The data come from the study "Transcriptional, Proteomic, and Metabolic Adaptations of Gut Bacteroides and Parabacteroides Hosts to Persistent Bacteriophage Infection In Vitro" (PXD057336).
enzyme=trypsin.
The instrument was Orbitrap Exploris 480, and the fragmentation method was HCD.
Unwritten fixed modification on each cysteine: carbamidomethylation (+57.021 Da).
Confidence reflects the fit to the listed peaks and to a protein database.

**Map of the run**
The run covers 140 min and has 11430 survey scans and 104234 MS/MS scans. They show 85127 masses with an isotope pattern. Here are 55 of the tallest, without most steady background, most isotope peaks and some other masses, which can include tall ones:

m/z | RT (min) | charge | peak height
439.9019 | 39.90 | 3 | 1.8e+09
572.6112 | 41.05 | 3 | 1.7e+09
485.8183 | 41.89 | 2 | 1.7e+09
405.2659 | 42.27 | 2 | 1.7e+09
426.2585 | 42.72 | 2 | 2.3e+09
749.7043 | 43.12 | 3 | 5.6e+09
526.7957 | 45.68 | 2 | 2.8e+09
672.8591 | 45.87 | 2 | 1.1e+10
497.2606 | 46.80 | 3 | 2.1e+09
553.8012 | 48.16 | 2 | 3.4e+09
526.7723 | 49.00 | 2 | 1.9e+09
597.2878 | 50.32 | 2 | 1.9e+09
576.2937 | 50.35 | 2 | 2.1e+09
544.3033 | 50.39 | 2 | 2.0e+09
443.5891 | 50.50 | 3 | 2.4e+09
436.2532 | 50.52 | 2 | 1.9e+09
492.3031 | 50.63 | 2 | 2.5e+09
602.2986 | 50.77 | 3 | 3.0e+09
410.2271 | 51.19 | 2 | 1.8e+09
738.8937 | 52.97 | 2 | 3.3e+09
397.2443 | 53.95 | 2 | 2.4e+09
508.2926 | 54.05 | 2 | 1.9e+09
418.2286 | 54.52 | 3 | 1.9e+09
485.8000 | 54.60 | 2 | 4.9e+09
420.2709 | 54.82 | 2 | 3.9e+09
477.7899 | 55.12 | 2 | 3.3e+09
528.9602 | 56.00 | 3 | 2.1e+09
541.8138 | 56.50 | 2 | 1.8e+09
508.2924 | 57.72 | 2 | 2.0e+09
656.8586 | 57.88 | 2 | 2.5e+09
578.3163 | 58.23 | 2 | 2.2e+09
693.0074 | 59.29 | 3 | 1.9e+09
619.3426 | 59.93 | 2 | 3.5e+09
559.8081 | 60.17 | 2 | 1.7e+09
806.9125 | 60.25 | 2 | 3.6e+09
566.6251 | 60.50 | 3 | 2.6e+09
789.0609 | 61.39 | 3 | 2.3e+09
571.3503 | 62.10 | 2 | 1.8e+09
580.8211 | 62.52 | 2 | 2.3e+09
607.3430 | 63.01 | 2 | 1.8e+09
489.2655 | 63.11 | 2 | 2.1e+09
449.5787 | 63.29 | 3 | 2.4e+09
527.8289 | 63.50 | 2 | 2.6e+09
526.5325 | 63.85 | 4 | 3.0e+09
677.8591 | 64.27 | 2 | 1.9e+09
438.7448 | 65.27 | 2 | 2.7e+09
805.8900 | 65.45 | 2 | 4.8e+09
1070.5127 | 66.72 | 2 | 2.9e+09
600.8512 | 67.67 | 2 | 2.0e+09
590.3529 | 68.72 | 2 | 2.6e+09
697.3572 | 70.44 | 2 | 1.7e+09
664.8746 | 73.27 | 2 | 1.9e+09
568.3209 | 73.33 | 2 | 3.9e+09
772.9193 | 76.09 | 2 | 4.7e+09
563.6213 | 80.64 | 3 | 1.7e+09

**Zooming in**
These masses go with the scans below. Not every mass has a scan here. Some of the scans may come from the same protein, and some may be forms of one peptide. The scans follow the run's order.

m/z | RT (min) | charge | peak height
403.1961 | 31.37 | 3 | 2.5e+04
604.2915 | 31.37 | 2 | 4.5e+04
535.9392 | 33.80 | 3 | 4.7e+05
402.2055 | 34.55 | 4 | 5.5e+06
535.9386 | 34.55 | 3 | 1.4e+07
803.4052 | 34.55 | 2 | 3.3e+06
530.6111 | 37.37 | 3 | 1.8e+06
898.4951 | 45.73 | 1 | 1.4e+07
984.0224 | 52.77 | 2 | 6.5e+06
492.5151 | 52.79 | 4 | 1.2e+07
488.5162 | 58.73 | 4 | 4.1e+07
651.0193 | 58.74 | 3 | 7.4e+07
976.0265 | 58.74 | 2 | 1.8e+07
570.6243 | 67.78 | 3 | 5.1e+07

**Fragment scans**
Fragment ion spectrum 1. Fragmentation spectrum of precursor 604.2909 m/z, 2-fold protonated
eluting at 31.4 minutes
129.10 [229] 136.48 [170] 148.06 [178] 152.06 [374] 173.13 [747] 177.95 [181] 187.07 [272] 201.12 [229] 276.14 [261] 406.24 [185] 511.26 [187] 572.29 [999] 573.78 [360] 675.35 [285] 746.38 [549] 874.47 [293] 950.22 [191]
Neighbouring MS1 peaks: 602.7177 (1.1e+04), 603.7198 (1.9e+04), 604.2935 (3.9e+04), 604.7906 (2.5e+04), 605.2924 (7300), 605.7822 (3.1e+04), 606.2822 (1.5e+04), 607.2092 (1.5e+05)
Peak identities:
187.07	b(2)
511.26	y(9)²⁺
572.29	p-CH4SO²⁺
675.35	y(6)
746.38	y(7)
874.47	y(8)
Interpretation: DAM[Oxidation]KADGTINR
Conf.: 90%
From: Protein FixA (DWX27_14175, A0A415AL61, Bacteroides intestinalis)

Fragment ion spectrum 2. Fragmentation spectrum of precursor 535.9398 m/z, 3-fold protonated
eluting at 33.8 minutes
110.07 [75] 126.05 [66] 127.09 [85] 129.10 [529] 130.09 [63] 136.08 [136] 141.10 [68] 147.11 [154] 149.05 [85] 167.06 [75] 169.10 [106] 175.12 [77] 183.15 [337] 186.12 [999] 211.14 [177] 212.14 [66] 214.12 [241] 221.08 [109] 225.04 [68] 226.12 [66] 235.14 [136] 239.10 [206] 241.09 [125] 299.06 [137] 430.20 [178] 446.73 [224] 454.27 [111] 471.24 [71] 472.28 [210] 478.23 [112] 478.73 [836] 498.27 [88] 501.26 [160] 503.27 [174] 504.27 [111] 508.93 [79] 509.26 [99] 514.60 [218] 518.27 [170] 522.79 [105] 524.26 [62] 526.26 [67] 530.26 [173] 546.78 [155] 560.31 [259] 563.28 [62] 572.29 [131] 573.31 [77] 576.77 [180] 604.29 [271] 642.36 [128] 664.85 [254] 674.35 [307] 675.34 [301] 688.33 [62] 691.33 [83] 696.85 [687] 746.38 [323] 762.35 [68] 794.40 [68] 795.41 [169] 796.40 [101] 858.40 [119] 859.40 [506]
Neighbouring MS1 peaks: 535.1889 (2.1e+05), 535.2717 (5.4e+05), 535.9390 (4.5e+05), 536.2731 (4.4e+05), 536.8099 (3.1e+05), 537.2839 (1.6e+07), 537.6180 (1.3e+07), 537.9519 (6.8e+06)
Peak identities:
175.12	y(1)
186.12	a(2)
214.12	b(2)
514.60	p-CH4SO³⁺
530.26	p-NH3³⁺
546.78	y(10)²⁺
560.31	y(5)
572.29	y(11)-CH4SO²⁺
604.29	y(11)²⁺
664.85	y(13)-CH4SO²⁺
675.34	y(6)
688.33	y(13)-NH3²⁺
696.85	y(13)²⁺
746.38	y(7)
Interpretation: NVGKDAM[Oxidation]KADGTINR
Conf.: 99%
From: Protein FixA (DWX27_14175, A0A415AL61, Bacteroides intestinalis)

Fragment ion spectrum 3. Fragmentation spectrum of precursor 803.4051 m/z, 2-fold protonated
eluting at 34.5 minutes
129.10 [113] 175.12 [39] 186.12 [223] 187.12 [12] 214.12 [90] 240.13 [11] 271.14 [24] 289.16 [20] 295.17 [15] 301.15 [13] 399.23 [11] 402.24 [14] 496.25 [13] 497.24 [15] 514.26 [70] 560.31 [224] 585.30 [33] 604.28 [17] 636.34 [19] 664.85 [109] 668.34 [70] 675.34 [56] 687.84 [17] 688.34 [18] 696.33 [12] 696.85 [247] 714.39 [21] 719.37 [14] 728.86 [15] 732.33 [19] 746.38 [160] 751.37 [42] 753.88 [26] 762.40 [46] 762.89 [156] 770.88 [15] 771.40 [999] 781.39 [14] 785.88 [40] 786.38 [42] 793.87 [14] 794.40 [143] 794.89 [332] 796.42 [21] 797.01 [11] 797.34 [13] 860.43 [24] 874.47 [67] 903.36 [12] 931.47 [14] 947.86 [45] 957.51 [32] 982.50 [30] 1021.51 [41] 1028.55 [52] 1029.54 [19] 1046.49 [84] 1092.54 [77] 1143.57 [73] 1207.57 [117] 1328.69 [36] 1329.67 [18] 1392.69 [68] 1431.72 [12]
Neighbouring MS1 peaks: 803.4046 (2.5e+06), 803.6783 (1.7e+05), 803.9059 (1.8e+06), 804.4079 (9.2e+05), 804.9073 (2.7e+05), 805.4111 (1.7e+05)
The same neutral mass as scan 2, in a different charge state. Recurring here: scan 2's b(2), y(1), y(5), y(6), y(7), y(11)²⁺ and y(13)²⁺.
Peak identities:
175.12	y(1)
186.12	a(2)
214.12	b(2)
271.14	b(3)
289.16	y(2)
301.15	internal-GKD
399.23	b(4)
402.24	y(3)
496.25	b(5)-H2O
497.24	b(5)-NH3
514.26	b(5)
560.31	y(5)
585.30	b(6)
604.28	y(11)²⁺
636.34	y(12)-CH4SO²⁺
664.85	y(13)-CH4SO²⁺
668.34	y(12)²⁺
675.34	y(6)
687.84	y(13)-H2O²⁺
688.34	y(13)-NH3²⁺
696.85	y(13)²⁺
732.33	b(7)
746.38	y(7)
771.40	p-CH4SO²⁺
794.40	p-H2O²⁺
794.89	p-NH3²⁺
860.43	b(8)
874.47	y(8)
931.47	b(9)
957.51	y(9)-CH4SO
982.50	b(10)-CH4SO
1021.51	y(9)
1028.55	y(10)-CH4SO
1046.49	b(10)
1092.54	y(10)
1143.57	y(11)-CH4SO
1207.57	y(11)
1328.69	y(13)-CH4SO
1392.69	y(13)
Interpretation: NVGKDAM[Oxidation]KADGTINR
Conf.: 99%
From: Protein FixA (DWX27_14175, A0A415AL61, Bacteroides intestinalis)

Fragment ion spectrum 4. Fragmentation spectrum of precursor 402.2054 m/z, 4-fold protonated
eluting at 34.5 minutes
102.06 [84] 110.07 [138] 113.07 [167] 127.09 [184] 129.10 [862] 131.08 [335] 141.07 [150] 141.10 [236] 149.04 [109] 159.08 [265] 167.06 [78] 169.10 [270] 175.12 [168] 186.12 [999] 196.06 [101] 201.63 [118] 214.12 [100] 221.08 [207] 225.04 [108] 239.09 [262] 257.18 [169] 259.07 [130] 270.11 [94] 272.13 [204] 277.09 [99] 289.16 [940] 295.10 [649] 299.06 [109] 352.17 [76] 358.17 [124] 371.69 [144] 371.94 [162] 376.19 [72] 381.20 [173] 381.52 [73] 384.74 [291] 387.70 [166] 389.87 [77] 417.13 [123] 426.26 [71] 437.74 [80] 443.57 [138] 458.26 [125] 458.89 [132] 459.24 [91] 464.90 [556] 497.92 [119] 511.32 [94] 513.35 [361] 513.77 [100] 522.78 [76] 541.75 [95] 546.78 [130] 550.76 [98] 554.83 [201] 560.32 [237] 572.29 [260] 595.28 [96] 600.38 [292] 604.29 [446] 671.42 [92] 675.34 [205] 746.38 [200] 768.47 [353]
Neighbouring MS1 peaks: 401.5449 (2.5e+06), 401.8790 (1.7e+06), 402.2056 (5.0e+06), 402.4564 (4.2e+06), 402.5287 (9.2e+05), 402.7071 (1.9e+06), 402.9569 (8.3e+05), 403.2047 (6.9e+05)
The same neutral mass as scan 3, in a different charge state and at about the same time. Shared peaks include that scan's b(2), y(1), y(2), y(5), y(6), y(7) and y(11)²⁺.
Peak identities:
175.12	y(1)
186.12	a(2)
201.63	y(3)²⁺
214.12	b(2)
272.13	y(2)-NH3
289.16	y(2)
437.74	y(8)²⁺
464.90	y(13)³⁺
497.92	y(14)³⁺
546.78	y(10)²⁺
560.32	y(5)
572.29	y(11)-CH4SO²⁺
595.28	y(11)-H2O²⁺
604.29	y(11)²⁺
675.34	y(6)
746.38	y(7)
Interpretation: NVGKDAM[Oxidation]KADGTINR
Conf.: 99%
From: Protein FixA (DWX27_14175, A0A415AL61, Bacteroides intestinalis)
Probably mixed in: GTEM[Oxidation]PASPIRK (3+), giving b(2) 159.08, y(4) 513.35, y(5) 600.38, y(6) 671.42, y(7) 768.47

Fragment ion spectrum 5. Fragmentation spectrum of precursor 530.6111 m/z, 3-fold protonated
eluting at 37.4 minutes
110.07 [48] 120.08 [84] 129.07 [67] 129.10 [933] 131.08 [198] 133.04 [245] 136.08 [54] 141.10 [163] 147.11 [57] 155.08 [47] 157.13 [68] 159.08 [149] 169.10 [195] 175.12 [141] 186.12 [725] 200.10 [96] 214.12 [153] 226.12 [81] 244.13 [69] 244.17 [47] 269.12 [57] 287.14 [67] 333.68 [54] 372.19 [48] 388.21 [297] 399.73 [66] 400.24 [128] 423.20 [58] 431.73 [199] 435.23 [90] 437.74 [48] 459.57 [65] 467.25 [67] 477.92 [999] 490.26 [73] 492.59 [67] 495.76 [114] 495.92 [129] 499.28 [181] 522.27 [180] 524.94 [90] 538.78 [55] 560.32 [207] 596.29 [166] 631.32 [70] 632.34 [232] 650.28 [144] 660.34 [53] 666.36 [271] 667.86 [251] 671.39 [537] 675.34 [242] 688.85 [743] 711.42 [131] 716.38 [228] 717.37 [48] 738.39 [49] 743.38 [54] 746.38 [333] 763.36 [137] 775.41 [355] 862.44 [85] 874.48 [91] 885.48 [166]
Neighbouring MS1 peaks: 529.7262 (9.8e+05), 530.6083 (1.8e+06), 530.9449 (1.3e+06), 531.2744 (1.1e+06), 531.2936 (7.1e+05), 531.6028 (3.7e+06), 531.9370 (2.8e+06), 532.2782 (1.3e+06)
Compared with scan 4, this peptide measures about 15.98 Da lighter. Shared peaks include that scan's b(2), y(1), y(5), y(6), y(7) and y(8)²⁺. Moved by the same mass, divided by the ion's charge: scan 4's y(10)²⁺ to 538.78, y(11)²⁺ to 596.29, y(13)³⁺ to 459.57, y(14)³⁺ to 492.59.
Peak identities:
175.12	y(1)
186.12	a(2)
214.12	b(2)
437.74	y(8)²⁺
459.57	y(13)³⁺
492.59	y(14)³⁺
524.94	p-NH3³⁺
538.78	y(10)²⁺
560.32	y(5)
596.29	y(11)²⁺
660.34	y(12)²⁺
675.34	y(6)
688.85	y(13)²⁺
738.39	y(14)²⁺
746.38	y(7)
874.48	y(8)
Interpretation: NVGKDAMKADGTINR
Conf.: 90%
From: Protein FixA (DWX27_14175, A0A415AL61, Bacteroides intestinalis)
Probably mixed in: KQDYDICPSTHPK (3+), giving y(1) 147.11, y(2) 244.17, b(3) 372.19, b(5) 650.28, y(6) 666.36, b(6) 763.36

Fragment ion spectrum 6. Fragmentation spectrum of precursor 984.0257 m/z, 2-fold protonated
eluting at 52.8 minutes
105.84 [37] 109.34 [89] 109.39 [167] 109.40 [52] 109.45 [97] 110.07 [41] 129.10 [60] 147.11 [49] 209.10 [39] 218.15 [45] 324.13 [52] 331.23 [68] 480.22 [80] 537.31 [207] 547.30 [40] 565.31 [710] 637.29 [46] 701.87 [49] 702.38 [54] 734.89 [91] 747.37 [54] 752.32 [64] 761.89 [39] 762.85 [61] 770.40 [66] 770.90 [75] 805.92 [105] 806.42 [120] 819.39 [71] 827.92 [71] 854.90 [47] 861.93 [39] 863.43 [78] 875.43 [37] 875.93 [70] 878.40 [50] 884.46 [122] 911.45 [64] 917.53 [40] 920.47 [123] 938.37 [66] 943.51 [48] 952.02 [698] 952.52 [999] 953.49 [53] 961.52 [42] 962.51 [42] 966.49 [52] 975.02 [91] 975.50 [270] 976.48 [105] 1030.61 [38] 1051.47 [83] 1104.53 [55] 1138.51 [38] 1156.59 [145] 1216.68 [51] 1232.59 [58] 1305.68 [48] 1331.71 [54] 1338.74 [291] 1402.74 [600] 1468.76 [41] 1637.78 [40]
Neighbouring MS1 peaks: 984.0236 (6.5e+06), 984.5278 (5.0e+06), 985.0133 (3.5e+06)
Peak identities:
110.07	imm. H
324.13	internal-DAH
537.31	a(5)
547.30	b(5)-H2O
565.31	b(5)
701.87	y(14)²⁺
747.37	y(7)
761.89	y(15)-NH3²⁺
770.40	y(15)²⁺
770.90	y(15)²⁺ 13C
805.92	y(16)²⁺
806.42	b(8)
863.43	y(17)²⁺
943.51	y(9)-H2O
952.02	p-CH4SO²⁺
952.52	p-CH4SO²⁺ 13C
961.52	y(9)
975.02	p-H2O²⁺
975.50	p-NH3²⁺
1305.68	y(13)
1338.74	y(14)-CH4SO
1402.74	y(14)
Interpretation: LKDAHPGSTVTILTM[Oxidation]GPGR
Conf.: 90%
From: Protein FixA (DWX27_14175, A0A415AL61, Bacteroides intestinalis)
Probably mixed in: AEIGEHDADISKEEILAK (2+), giving y(1) 147.11, y(2) 218.15, y(3) 331.23, b(6) 637.29, b(7) 752.32, y(8) 917.53, y(9) 1030.61, b(10) 1051.47, b(11) 1138.51, y(11) 1216.68, y(12) 1331.71, y(13) 1468.76

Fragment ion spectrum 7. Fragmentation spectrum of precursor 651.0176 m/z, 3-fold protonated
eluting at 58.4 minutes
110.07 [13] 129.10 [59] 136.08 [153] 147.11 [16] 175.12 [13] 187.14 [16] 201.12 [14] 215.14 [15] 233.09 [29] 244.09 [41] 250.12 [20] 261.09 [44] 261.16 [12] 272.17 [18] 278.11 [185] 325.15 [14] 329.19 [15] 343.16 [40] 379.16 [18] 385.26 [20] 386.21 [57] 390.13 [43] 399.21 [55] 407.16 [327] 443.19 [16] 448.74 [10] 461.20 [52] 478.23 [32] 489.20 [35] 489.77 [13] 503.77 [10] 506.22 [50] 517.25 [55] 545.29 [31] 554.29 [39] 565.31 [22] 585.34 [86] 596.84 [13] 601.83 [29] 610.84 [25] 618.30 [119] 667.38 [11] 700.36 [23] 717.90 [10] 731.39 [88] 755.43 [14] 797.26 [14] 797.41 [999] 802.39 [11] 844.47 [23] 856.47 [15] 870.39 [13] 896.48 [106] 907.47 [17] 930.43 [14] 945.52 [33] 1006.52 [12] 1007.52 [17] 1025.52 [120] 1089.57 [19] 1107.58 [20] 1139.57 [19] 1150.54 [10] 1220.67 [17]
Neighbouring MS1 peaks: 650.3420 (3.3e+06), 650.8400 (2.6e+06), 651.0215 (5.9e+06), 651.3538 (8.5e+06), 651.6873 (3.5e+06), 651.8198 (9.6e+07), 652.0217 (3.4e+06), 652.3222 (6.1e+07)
Peak identities:
110.07	imm. H
175.12	y(1)
329.19	y(3)
386.21	y(4)
503.77	b(10)²⁺
517.25	y(5)
545.29	b(11)-H2O²⁺
554.29	b(11)²⁺
565.31	b(5)
601.83	b(12)-H2O²⁺
610.84	b(12)²⁺
618.30	y(6)
667.38	b(13)²⁺
717.90	b(14)²⁺
731.39	y(7)
844.47	y(8)
945.52	y(9)
1006.52	b(10)
1089.57	b(11)-H2O
1107.58	b(11)
1220.67	b(12)
Interpretation: LKDAHPGSTVTILTMGPGR
Conf.: 99%
From: Protein FixA (DWX27_14175, A0A415AL61, Bacteroides intestinalis)
Probably mixed in: YNEVPDAELPR (2+), giving y(2) 272.17, b(2) 278.11, y(3) 385.26, b(3) 407.16, b(4) 506.22, y(5) 585.34, y(6) 700.36, y(7) 797.41, y(8) 896.48, y(9) 1025.52, y(10) 1139.57

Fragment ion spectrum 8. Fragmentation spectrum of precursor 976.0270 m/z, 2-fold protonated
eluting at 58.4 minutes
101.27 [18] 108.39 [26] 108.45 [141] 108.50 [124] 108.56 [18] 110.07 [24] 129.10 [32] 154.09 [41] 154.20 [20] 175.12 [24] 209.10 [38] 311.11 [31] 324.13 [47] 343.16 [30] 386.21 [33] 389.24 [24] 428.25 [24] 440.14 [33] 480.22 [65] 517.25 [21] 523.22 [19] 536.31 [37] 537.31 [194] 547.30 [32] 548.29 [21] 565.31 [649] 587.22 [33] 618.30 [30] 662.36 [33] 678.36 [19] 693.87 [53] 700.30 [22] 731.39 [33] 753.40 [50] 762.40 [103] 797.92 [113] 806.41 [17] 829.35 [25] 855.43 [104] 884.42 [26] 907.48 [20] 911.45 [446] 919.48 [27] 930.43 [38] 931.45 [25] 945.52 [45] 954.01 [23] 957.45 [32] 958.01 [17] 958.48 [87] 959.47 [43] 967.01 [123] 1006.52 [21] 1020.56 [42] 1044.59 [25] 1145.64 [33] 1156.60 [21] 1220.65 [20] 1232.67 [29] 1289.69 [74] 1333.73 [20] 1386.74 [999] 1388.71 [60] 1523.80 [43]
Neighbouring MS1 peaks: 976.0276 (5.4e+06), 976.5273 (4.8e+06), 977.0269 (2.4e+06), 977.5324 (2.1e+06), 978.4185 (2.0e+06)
The same neutral mass as scan 7, in a different charge state and at about the same time. Recurring here: scan 7's b(10), b(12), y(1), y(4), y(5), y(6), y(7) and y(9).
Peak identities:
110.07	imm. H
175.12	y(1)
209.10	internal-AH
324.13	internal-DAH
343.16	internal-PGST
386.21	y(4)
428.25	b(4)
517.25	y(5)
537.31	a(5)
547.30	b(5)-H2O
548.29	b(5)-NH3
565.31	b(5)
618.30	y(6)
662.36	b(6)
693.87	y(14)²⁺
731.39	y(7)
753.40	y(15)-H2O²⁺
762.40	y(15)²⁺
797.92	y(16)²⁺
806.41	b(8)
855.43	y(17)²⁺
919.48	y(18)²⁺
945.52	y(9)
967.01	p-H2O²⁺
1006.52	b(10)
1044.59	y(10)
1145.64	y(11)
1220.65	b(12)
1232.67	y(12)
1289.69	y(13)
1333.73	b(13)
1386.74	y(14)
1523.80	y(15)
Interpretation: LKDAHPGSTVTILTMGPGR
Conf.: 99%
From: Protein FixA (DWX27_14175, A0A415AL61, Bacteroides intestinalis)

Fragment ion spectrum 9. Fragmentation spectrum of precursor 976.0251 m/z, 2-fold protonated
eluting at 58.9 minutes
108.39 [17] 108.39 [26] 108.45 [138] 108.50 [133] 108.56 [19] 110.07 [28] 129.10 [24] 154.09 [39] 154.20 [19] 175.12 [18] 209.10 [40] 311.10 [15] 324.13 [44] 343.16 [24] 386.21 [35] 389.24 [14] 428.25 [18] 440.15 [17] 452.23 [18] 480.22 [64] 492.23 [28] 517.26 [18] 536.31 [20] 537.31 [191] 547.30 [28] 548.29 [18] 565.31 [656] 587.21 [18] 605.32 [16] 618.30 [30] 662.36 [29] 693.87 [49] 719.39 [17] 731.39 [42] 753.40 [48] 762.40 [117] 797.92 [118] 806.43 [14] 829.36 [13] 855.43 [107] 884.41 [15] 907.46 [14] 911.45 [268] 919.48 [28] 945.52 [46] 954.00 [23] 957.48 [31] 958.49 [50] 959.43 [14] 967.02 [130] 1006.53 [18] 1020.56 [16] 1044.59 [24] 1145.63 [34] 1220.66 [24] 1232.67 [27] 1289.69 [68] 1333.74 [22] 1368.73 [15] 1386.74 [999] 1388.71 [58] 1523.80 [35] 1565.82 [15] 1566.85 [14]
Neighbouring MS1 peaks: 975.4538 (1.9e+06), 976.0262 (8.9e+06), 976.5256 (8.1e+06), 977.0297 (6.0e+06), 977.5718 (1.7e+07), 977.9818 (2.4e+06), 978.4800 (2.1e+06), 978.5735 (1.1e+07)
Same precursor as scan 8 and at about the same time. Shared peaks include scan 8's y(13), y(14), y(14)²⁺, y(15), y(15)²⁺, y(16)²⁺, y(17)²⁺ and y(18)²⁺.
Peak identities:
110.07	imm. H
175.12	y(1)
209.10	internal-AH
324.13	internal-DAH
343.16	internal-PGST
386.21	y(4)
428.25	b(4)
517.26	y(5)
537.31	a(5)
547.30	b(5)-H2O
565.31	b(5)
618.30	y(6)
662.36	b(6)
693.87	y(14)²⁺
731.39	y(7)
753.40	y(15)-H2O²⁺
762.40	y(15)²⁺
797.92	y(16)²⁺
855.43	y(17)²⁺
907.46	b(9)
919.48	y(18)²⁺
945.52	y(9)
967.02	p-H2O²⁺
1006.53	b(10)
1044.59	y(10)
1145.63	y(11)
1220.66	b(12)
1232.67	y(12)
1289.69	y(13)
1333.74	b(13)
1368.73	y(14)-H2O
1386.74	y(14)
1523.80	y(15)
1565.82	b(15)
Interpretation: LKDAHPGSTVTILTMGPGR
Conf.: 99%
From: Protein FixA (DWX27_14175, A0A415AL61, Bacteroides intestinalis)

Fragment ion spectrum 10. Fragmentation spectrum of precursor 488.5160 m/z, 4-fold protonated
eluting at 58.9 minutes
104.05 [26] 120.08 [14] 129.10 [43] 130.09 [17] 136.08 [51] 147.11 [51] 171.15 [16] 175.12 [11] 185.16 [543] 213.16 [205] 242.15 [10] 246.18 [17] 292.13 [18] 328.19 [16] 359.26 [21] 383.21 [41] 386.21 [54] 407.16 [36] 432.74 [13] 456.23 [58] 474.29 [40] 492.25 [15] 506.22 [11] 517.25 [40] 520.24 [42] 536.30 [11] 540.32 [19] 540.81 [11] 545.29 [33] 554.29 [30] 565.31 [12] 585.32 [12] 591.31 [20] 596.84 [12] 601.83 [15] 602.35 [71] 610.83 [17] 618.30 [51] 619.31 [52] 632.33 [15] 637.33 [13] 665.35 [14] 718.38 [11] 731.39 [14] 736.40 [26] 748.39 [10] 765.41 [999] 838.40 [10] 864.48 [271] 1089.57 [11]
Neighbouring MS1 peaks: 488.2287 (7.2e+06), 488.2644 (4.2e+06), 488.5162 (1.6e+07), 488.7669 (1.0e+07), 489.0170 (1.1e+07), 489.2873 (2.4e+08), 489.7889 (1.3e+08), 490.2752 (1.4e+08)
The same neutral mass as scan 9, in a different charge state and at about the same time. Shared peaks include scan 9's b(5), y(1), y(4), y(5), y(6) and y(7).
Peak identities:
104.05	imm. M
175.12	y(1)
386.21	y(4)
517.25	y(5)
545.29	b(11)-H2O²⁺
554.29	b(11)²⁺
565.31	b(5)
601.83	b(12)-H2O²⁺
610.83	b(12)²⁺
618.30	y(6)
731.39	y(7)
1089.57	b(11)-H2O
Interpretation: LKDAHPGSTVTILTMGPGR
Conf.: 90%
From: Protein FixA (DWX27_14175, A0A415AL61, Bacteroides intestinalis)

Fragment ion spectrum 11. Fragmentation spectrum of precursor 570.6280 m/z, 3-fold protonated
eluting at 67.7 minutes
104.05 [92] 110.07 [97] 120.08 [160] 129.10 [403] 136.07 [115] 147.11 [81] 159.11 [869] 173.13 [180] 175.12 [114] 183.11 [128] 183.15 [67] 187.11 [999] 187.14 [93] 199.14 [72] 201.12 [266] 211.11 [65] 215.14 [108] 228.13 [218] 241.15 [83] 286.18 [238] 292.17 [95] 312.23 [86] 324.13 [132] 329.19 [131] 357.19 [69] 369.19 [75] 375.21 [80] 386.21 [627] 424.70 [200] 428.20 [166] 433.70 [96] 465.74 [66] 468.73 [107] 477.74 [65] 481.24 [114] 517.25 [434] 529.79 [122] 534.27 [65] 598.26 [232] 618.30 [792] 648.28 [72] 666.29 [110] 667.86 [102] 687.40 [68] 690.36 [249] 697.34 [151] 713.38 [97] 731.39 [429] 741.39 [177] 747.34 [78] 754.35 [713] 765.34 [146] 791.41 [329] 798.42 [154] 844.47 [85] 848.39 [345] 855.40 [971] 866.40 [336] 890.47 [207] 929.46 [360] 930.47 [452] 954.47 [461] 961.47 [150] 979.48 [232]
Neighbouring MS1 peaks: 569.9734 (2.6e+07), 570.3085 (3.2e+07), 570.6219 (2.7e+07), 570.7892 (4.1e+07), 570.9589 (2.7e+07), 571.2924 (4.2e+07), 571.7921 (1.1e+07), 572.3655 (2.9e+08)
Against scan 7, the neutral mass is about 241.17 Da lighter. Recurring here: scan 7's y(1), y(3), y(4), y(5), y(6), y(7) and y(8). Moved by the same mass, divided by the ion's charge: that scan's b(11) to 866.40 (b(9) here), b(11)²⁺ to 433.70 (b(9)²⁺ here), b(12) to 979.48 (b(10) here).
Peak identities:
104.05	imm. M
110.07	imm. H
175.12	y(1)
324.13	b(3)
329.19	y(3)
357.19	y(7)-H2O²⁺
369.19	y(4)-NH3
386.21	y(4)
424.70	b(9)-H2O²⁺
433.70	b(9)²⁺
481.24	b(10)-H2O²⁺
517.25	y(5)
618.30	y(6)
648.28	b(7)-H2O
666.29	b(7)
713.38	y(7)-H2O
731.39	y(7)
747.34	b(8)-H2O
844.47	y(8)
848.39	b(9)-H2O
866.40	b(9)
961.47	b(10)-H2O
979.48	b(10)
Interpretation: DAHPGSTVTILTMGPGR
Conf.: 99%
From: Protein FixA (DWX27_14175, A0A415AL61, Bacteroides intestinalis)
Probably mixed in: SVVTGVEM[Oxidation]FR (2+), giving b(2) 187.11, b(3) 286.18, y(4) 598.26, y(6) 754.35, y(7) 855.40, y(8) 954.47

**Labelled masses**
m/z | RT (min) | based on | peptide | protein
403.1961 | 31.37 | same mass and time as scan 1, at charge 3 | DAM[Oxidation]KADGTINR | Protein FixA (A0A415AL61)
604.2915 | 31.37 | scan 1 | DAM[Oxidation]KADGTINR | Protein FixA (A0A415AL61)
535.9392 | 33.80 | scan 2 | NVGKDAM[Oxidation]KADGTINR | Protein FixA (A0A415AL61)
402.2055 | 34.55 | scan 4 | NVGKDAM[Oxidation]KADGTINR | Protein FixA (A0A415AL61)
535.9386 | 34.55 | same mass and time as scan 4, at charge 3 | NVGKDAM[Oxidation]KADGTINR | Protein FixA (A0A415AL61)
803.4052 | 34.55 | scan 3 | NVGKDAM[Oxidation]KADGTINR | Protein FixA (A0A415AL61)
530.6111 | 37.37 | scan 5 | NVGKDAMKADGTINR | Protein FixA (A0A415AL61)
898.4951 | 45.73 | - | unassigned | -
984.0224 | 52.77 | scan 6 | LKDAHPGSTVTILTM[Oxidation]GPGR | Protein FixA (A0A415AL61)
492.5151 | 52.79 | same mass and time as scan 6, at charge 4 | LKDAHPGSTVTILTM[Oxidation]GPGR | Protein FixA (A0A415AL61)
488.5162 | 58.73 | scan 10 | LKDAHPGSTVTILTMGPGR | Protein FixA (A0A415AL61)
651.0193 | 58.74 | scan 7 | LKDAHPGSTVTILTMGPGR | Protein FixA (A0A415AL61)
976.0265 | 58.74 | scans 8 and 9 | LKDAHPGSTVTILTMGPGR | Protein FixA (A0A415AL61)
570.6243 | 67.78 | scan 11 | DAHPGSTVTILTMGPGR | Protein FixA (A0A415AL61)

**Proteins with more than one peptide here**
- Scans 1, 2, 3, 4, 5, 6, 7, 8, 9, 10 and 11: 4 peptides of Protein FixA (DWX27_14175, A0A415AL61, Bacteroides intestinalis). These scans cover residues 17-31 and 52-70 of its 297 residues.